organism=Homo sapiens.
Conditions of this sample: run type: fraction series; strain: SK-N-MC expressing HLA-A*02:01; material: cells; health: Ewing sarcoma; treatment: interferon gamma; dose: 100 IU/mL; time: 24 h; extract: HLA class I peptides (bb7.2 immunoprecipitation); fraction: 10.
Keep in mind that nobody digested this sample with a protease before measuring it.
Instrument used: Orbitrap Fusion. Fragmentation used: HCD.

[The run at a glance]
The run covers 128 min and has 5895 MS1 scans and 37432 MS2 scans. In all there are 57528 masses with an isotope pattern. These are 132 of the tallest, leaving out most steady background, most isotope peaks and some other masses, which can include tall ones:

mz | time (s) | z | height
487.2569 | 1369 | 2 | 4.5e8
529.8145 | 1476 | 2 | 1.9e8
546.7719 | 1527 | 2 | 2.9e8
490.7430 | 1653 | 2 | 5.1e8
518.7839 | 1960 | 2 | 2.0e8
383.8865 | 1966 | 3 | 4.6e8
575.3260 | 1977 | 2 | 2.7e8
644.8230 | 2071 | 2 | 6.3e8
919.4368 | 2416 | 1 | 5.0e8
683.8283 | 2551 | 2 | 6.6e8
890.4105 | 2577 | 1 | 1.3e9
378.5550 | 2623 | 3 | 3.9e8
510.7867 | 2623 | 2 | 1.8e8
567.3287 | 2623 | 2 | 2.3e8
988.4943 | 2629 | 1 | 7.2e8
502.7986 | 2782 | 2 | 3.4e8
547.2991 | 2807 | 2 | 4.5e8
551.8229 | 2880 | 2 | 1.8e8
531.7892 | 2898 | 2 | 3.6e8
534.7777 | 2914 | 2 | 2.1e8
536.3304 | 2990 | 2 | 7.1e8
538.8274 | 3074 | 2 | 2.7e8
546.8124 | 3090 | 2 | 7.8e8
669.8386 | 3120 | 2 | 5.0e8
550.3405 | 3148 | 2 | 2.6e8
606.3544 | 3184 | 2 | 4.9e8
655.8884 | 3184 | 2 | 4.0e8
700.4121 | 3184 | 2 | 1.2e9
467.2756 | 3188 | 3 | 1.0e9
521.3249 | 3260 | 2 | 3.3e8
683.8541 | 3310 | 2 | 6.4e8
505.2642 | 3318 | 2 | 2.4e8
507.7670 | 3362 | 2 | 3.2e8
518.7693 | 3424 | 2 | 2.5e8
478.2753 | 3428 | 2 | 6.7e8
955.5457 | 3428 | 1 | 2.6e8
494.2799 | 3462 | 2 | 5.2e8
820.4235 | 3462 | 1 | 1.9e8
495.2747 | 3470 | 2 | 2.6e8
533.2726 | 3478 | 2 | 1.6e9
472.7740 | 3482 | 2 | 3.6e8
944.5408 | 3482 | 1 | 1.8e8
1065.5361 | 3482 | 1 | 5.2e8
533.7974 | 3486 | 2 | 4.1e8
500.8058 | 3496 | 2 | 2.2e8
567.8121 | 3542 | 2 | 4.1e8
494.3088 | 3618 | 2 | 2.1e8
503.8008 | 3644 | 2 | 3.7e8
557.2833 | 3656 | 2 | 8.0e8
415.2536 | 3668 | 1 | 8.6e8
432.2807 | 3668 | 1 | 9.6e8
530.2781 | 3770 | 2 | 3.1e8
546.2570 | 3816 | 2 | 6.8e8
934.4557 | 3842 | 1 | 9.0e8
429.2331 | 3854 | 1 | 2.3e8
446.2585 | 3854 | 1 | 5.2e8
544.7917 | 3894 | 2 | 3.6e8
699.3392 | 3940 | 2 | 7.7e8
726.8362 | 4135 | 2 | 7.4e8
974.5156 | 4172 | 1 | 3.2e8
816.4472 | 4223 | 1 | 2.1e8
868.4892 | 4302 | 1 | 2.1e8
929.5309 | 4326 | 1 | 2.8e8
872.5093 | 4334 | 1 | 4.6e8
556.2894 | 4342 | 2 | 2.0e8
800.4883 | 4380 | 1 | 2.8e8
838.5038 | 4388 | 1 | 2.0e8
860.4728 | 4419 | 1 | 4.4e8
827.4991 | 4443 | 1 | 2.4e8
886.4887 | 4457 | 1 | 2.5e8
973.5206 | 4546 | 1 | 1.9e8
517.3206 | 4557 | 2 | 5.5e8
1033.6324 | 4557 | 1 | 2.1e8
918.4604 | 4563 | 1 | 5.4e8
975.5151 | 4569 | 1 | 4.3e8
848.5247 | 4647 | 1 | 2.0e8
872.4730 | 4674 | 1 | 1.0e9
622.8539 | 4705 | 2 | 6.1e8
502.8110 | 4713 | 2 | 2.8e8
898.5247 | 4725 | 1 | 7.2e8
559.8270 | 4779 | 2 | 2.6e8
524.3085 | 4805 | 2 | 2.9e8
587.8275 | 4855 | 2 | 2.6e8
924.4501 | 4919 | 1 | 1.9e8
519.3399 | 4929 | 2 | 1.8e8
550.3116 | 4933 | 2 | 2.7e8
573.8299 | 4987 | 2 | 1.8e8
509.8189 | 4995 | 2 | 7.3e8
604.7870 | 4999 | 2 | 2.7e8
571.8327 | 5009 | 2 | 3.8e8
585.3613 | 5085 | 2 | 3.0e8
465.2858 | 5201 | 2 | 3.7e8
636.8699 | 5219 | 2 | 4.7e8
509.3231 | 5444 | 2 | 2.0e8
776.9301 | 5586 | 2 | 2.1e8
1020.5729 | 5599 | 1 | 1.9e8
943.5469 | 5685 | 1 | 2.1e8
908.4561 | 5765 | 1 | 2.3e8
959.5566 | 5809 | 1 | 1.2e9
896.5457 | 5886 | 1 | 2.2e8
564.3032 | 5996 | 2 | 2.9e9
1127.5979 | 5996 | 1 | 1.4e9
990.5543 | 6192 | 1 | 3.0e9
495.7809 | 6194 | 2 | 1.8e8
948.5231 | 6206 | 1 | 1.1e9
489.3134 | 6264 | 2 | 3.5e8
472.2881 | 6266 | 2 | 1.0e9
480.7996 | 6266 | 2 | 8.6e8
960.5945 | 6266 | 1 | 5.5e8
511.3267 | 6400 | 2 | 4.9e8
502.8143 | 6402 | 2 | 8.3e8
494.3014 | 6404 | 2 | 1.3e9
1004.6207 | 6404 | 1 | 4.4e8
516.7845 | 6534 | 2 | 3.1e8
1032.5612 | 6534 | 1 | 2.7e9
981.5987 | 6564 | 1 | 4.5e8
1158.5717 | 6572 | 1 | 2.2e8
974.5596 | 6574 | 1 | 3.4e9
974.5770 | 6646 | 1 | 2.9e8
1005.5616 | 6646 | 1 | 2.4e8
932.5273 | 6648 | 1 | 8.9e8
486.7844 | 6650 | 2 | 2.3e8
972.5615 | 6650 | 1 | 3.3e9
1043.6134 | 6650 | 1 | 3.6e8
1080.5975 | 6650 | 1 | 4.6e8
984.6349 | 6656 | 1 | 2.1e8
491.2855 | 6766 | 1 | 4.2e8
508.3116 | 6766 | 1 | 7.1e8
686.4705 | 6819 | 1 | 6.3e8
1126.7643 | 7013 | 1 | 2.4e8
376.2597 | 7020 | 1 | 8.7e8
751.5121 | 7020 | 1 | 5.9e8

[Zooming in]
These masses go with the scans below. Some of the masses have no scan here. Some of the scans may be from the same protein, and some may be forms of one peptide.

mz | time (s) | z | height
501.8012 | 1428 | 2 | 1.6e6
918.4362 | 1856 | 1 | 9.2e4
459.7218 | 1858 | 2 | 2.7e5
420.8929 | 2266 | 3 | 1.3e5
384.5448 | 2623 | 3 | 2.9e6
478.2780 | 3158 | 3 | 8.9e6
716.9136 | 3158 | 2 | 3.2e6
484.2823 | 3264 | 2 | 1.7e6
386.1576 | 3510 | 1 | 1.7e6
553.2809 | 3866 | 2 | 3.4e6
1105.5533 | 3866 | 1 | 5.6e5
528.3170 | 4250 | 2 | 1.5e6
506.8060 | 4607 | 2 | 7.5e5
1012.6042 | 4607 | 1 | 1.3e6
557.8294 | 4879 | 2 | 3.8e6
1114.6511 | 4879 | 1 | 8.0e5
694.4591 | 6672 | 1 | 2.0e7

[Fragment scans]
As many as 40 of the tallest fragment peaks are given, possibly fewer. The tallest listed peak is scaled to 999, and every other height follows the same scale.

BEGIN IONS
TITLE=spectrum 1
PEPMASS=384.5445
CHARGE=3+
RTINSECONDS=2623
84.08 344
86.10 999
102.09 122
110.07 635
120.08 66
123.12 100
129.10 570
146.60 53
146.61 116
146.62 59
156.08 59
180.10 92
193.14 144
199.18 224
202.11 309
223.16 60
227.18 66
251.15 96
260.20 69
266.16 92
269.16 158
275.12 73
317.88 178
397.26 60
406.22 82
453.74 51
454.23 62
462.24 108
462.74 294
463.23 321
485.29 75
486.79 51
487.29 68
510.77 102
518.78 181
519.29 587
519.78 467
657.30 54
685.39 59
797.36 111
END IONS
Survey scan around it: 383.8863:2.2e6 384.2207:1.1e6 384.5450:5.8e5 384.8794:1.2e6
ID: LLKEFDHHL - 99%
Assigned peaks: 84.08 [imm. K-NH3]; 86.10 [imm. L/I]; 110.07 [imm. H]; 120.08 [imm. F]; 199.18 [a2]; 227.18 [b2]; 251.15 [y2-H2O]; 269.16 [y2]; 275.12 [internal HH]; 406.22 [y3]; 454.23 [y7-H2O++]; 463.23 [y7++]; 510.77 [b8++]; 519.78 [y8++]; 797.36 [y6]

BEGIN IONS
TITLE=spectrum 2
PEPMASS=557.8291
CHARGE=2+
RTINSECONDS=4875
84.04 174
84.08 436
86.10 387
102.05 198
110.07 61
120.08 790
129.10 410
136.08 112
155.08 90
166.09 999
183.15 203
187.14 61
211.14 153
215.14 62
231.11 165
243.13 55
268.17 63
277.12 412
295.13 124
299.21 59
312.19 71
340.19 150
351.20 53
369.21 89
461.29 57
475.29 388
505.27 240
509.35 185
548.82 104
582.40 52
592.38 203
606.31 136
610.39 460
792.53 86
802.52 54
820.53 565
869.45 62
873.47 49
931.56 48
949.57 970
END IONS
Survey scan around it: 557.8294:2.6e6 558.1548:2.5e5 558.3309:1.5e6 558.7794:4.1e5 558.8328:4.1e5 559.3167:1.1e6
ID: KIGPITPLEF - 99%
Assigned peaks: 84.04 [imm. E-H2O]; 84.08 [imm. K-NH3]; 86.10 [imm. L/I]; 102.05 [imm. E]; 120.08 [imm. F]; 155.08 [internal GP]; 166.09 [y1]; 183.15 [internal PI-CO]; 187.14 [internal IT-CO]; 211.14 [internal PI]; 215.14 [internal IT]; 243.13 [internal LE]; 268.17 [internal IGP]; 277.12 [y2-H2O]; 295.13 [y2]; 299.21 [b3]; 312.19 [internal PIT]; 340.19 [internal PLE]; 369.21 [internal GPIT]; 475.29 [b9++]; 505.27 [y4]; 509.35 [b5]; 548.82 [prec-H2O++]; 582.40 [a6]; 592.38 [b6-H2O]; 606.31 [y5]; 610.39 [b6]; 792.53 [a8]; 802.52 [b8-H2O]; 820.53 [b8]; 873.47 [y8]; 931.56 [b9-H2O]; 949.57 [b9]

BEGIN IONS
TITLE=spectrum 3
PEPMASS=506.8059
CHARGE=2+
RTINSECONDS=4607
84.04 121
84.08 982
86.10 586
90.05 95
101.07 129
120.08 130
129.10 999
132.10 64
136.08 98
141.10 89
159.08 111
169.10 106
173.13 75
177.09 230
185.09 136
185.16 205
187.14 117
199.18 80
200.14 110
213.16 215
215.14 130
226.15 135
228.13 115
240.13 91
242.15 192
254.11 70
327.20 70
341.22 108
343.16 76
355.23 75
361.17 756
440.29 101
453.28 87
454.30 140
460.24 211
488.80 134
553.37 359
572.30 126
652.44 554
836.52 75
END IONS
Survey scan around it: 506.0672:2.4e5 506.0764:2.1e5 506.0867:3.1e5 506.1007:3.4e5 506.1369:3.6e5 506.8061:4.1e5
ID: VLLQVVPSSA - 99%
Assigned peaks: 84.04 [imm. Q-NH3]; 86.10 [imm. L/I]; 90.05 [y1]; 101.07 [imm. Q]; 159.08 [y2-H2O]; 177.09 [y2]; 185.09 [internal PS]; 185.16 [a2]; 200.14 [internal QV-CO]; 213.16 [b2]; 228.13 [internal QV]; 242.15 [internal LQ]; 327.20 [internal QVV]; 341.22 [internal LQV]; 343.16 [y4-H2O]; 355.23 [internal LLQ]; 361.17 [y4]; 440.29 [internal LQVV]; 454.30 [b4]; 460.24 [y5]; 553.37 [b5]; 652.44 [b6]; 836.52 [b8]

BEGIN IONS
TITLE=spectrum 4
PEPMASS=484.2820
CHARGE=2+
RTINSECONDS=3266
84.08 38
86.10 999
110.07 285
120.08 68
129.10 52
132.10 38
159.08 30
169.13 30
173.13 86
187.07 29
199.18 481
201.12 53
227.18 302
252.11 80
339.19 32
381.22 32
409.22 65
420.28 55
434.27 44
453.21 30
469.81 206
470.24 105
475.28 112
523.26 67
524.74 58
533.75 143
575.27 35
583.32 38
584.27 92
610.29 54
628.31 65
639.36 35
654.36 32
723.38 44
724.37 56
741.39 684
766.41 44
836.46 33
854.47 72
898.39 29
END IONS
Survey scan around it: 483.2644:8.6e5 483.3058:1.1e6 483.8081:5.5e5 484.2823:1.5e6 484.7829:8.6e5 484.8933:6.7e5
ID: LLSAIHNSL - 99%
Assigned peaks: 86.10 [imm. L/I]; 110.07 [imm. H]; 132.10 [y1]; 159.08 [internal SA]; 199.18 [a2]; 201.12 [y2-H2O]; 227.18 [b2]; 252.11 [internal HN]; 409.22 [internal SAIH]; 453.21 [y4-NH3]; 470.24 [y4]; 475.28 [prec-H2O++]; 583.32 [y5]; 654.36 [y6]; 723.38 [y7-H2O]; 724.37 [y7-NH3]; 741.39 [y7]; 836.46 [b8]; 854.47 [y8]

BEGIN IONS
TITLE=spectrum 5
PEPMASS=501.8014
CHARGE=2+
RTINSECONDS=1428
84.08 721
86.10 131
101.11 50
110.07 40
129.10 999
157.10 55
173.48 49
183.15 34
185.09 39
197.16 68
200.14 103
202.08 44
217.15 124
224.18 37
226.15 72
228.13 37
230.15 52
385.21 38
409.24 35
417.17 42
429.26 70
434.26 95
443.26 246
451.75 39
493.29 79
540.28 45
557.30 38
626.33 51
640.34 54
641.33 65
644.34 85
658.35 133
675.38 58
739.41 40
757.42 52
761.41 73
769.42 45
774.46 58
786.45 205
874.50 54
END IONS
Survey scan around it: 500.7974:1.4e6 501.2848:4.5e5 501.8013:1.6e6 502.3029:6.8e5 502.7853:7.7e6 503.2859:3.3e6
ID: KLSNNTKVV - 99%
Assigned peaks: 84.08 [imm. K-NH3]; 86.10 [imm. L/I]; 101.11 [a1]; 217.15 [y2]; 224.18 [b2-H2O]; 385.21 [b7-NH3++]; 417.17 [internal SNNT]; 434.26 [b8-H2O++]; 443.26 [b4]; 493.29 [prec-NH3++]; 540.28 [b5-NH3]; 557.30 [b5]; 640.34 [b6-H2O]; 641.33 [b6-NH3]; 658.35 [b6]; 761.41 [y7]; 769.42 [b7-NH3]; 786.45 [b7]; 874.50 [y8]

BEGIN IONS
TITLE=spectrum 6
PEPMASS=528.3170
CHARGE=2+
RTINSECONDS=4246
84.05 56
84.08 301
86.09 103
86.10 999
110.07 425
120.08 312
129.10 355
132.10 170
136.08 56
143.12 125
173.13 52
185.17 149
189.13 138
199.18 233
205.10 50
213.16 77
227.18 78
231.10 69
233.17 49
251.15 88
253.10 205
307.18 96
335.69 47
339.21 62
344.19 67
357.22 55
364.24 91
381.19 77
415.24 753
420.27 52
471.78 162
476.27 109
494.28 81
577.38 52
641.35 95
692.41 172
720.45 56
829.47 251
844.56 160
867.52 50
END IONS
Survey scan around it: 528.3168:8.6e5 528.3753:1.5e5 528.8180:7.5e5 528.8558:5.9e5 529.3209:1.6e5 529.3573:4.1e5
ID: LLHDKLFGL - 99%
Assigned peaks: 84.08 [imm. K-NH3]; 86.10 [imm. L/I]; 110.07 [imm. H]; 120.08 [imm. F]; 132.10 [y1]; 189.13 [y2]; 199.18 [a2]; 205.10 [internal FG]; 227.18 [b2]; 251.15 [internal LH]; 253.10 [internal HD]; 357.22 [internal DKL]; 364.24 [b3]; 381.19 [internal HDK]; 415.24 [y7++]; 471.78 [y8++]; 494.28 [internal LHDK]; 577.38 [y5]; 692.41 [y6]; 720.45 [b6]; 829.47 [y7]; 867.52 [b7]

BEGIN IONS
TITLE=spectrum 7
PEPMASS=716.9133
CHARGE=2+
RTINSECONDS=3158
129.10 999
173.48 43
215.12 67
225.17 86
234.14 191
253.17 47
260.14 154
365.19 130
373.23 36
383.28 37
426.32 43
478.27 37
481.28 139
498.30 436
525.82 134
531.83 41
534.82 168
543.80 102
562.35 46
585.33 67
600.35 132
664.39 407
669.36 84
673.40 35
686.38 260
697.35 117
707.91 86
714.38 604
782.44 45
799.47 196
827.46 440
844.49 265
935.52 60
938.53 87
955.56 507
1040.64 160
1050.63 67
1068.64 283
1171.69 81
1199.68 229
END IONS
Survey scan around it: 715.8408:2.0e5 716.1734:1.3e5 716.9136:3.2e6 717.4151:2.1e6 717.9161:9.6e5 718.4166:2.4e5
ID: RLLDSEIKIMKS - 99%
Assigned peaks: 234.14 [y2]; 253.17 [b2-NH3]; 260.14 [internal MK]; 365.19 [y3]; 373.23 [internal KIM]; 383.28 [b3]; 478.27 [y4]; 481.28 [b4-NH3]; 498.30 [b4]; 525.82 [b9-H2O++]; 534.82 [b9++]; 585.33 [b5]; 600.35 [b10++]; 664.39 [b11++]; 686.38 [a6]; 697.35 [b6-NH3]; 707.91 [prec-H2O++]; 714.38 [b6]; 799.47 [a7]; 827.46 [b7]; 935.52 [y8]; 938.53 [b8-NH3]; 955.56 [b8]; 1040.64 [a9]; 1050.63 [b9-H2O]; 1068.64 [b9]; 1171.69 [a10]; 1199.68 [b10]

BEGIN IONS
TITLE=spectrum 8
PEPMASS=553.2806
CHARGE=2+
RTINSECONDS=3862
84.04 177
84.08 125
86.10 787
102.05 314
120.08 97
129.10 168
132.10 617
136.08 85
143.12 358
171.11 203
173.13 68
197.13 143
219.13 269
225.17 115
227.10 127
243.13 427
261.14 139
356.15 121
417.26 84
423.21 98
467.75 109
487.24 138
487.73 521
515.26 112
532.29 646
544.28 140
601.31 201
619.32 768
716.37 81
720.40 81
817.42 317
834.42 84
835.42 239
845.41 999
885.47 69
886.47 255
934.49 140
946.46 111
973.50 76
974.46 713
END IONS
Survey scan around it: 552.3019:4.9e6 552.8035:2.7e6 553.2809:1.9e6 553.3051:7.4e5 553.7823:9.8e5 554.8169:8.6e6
ID: RIFDSPEEL - 99%
Assigned peaks: 84.04 [imm. E-H2O]; 86.10 [imm. L/I]; 102.05 [imm. E]; 120.08 [imm. F]; 132.10 [y1]; 227.10 [internal PE]; 243.13 [y2-H2O]; 261.14 [y2]; 356.15 [internal PEE]; 417.26 [b3]; 423.21 [b7++]; 487.24 [y4]; 487.73 [b8++]; 515.26 [b4-NH3]; 532.29 [b4]; 544.28 [prec-H2O++]; 601.31 [b5-H2O]; 619.32 [b5]; 716.37 [b6]; 817.42 [a7]; 845.41 [b7]; 946.46 [a8]; 974.46 [b8]

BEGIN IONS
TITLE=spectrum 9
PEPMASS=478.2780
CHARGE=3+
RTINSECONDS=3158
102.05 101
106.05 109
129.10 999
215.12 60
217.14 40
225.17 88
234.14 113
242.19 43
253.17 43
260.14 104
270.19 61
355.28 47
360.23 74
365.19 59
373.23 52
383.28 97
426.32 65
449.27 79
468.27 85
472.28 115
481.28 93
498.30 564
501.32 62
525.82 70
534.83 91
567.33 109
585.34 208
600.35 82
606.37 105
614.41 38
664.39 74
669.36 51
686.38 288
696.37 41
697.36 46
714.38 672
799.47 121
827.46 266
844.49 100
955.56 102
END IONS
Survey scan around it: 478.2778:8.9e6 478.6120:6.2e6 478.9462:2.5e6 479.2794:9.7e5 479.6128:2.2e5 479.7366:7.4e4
Same neutral mass as scan 7, in a different charge state and at about the same time. The peaks in common include that scan's b6, b7, b8, b9++, b10++, b11++, y2 and y3.
ID: RLLDSEIKIMKS - 99%
Assigned peaks: 102.05 [imm. E]; 106.05 [y1]; 234.14 [y2]; 242.19 [internal IK]; 253.17 [b2-NH3]; 260.14 [internal MK]; 270.19 [b2]; 355.28 [a3]; 360.23 [y6++]; 365.19 [y3]; 373.23 [internal KIM]; 383.28 [b3]; 468.27 [y8++]; 472.28 [prec-H2O+++]; 481.28 [b4-NH3]; 498.30 [b4]; 501.32 [internal KIMK]; 525.82 [b9-H2O++]; 534.83 [b9++]; 567.33 [b5-H2O]; 585.34 [b5]; 600.35 [b10++]; 606.37 [y5]; 664.39 [b11++]; 686.38 [a6]; 696.37 [b6-H2O]; 697.36 [b6-NH3]; 714.38 [b6]; 799.47 [a7]; 827.46 [b7]; 955.56 [b8]

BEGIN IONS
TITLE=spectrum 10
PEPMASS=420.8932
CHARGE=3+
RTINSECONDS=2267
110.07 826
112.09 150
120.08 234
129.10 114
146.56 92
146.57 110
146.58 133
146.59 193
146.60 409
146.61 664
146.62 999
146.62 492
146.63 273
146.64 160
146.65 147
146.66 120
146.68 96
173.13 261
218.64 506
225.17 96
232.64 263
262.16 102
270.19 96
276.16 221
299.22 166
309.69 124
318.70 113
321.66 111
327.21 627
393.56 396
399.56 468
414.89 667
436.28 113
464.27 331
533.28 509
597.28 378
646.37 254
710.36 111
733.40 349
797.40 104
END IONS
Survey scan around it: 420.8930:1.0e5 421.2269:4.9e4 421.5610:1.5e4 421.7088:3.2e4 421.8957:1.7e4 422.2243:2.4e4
ID: RLGHSIGRM[Oxidation]FA - 99%
Assigned peaks: 110.07 [imm. H]; 112.09 [imm. R-NH3]; 120.08 [imm. F]; 232.64 [b4++]; 270.19 [b2]; 276.16 [b5++]; 299.22 [a3]; 327.21 [b3]; 399.56 [prec-CH4SO+++]; 414.89 [prec-H2O+++]; 436.28 [a4]; 464.27 [b4]; 533.28 [y5-CH4SO]; 597.28 [y5]; 646.37 [y6-CH4SO]; 710.36 [y6]; 733.40 [y7-CH4SO]; 797.40 [y7]

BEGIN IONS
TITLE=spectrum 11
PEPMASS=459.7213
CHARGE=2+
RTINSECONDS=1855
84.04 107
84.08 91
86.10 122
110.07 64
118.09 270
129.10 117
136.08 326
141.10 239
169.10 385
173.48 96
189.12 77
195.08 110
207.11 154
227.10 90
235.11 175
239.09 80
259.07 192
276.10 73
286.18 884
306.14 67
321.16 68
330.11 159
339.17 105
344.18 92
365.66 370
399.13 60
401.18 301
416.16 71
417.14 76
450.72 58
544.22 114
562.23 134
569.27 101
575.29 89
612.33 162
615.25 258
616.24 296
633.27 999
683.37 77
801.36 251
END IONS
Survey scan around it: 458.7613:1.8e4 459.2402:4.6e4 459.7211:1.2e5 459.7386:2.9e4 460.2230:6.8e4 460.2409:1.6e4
ID: QM[Oxidation]ASQAPAV - 98%
Assigned peaks: 84.04 [imm. Q-NH3]; 118.09 [y1]; 141.10 [internal AP-CO]; 169.10 [internal AP]; 189.12 [y2]; 259.07 [b2-NH3]; 276.10 [b2]; 286.18 [y3]; 330.11 [b3-NH3]; 416.16 [b4-H2O]; 417.14 [b4-NH3]; 450.72 [prec-H2O++]; 544.22 [b5-H2O]; 562.23 [b5]; 569.27 [b6-CH4SO]; 615.25 [b6-H2O]; 616.24 [b6-NH3]; 633.27 [b6]; 801.36 [b8]

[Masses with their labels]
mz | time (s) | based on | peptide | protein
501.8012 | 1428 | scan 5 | KLSNNTKVV | ALPK1
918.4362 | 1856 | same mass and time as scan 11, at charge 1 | QM[Oxidation]ASQAPAV | NUP214
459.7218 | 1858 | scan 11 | QM[Oxidation]ASQAPAV | NUP214
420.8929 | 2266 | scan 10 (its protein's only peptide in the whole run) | RLGHSIGRM[Oxidation]FA | RPF1 (rests on one peptide)
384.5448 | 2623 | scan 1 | LLKEFDHHL | ALPK1
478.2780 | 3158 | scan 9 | RLLDSEIKIMKS | PSMC3
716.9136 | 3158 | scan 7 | RLLDSEIKIMKS | PSMC3
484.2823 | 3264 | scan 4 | LLSAIHNSL | NAA35
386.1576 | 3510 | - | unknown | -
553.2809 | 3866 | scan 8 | RIFDSPEEL | NUP214
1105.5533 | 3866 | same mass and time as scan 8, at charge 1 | RIFDSPEEL | NUP214
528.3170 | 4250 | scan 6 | LLHDKLFGL | NAA35
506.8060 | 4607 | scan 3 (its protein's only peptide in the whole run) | VLLQVVPSSA | TNFRSF10A (rests on one peptide)
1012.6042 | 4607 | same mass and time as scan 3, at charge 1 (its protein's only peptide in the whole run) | VLLQVVPSSA | TNFRSF10A (rests on one peptide)
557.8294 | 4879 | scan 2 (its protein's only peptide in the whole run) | KIGPITPLEF | BLMH (rests on one peptide)
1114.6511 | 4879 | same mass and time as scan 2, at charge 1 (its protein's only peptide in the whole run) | KIGPITPLEF | BLMH (rests on one peptide)
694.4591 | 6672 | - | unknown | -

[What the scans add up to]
- Scans 1 and 5: 2 peptides of Alpha-protein kinase 1 (ALPK1, Q96QP1). These scans cover residues 267-275 and 1140-1148 of its 1244 residues.
- Scans 4 and 6: 2 peptides of N-alpha-acetyltransferase 35, NatC auxiliary subunit (NAA35, Q5VZE5). These scans cover residues 48-56 and 271-279 of its 725 residues.
- Scans 8 and 11: 2 peptides of Nuclear pore complex protein Nup214 (NUP214, P35658). These scans cover residues 26-34 and 1100-1108 of its 2090 residues.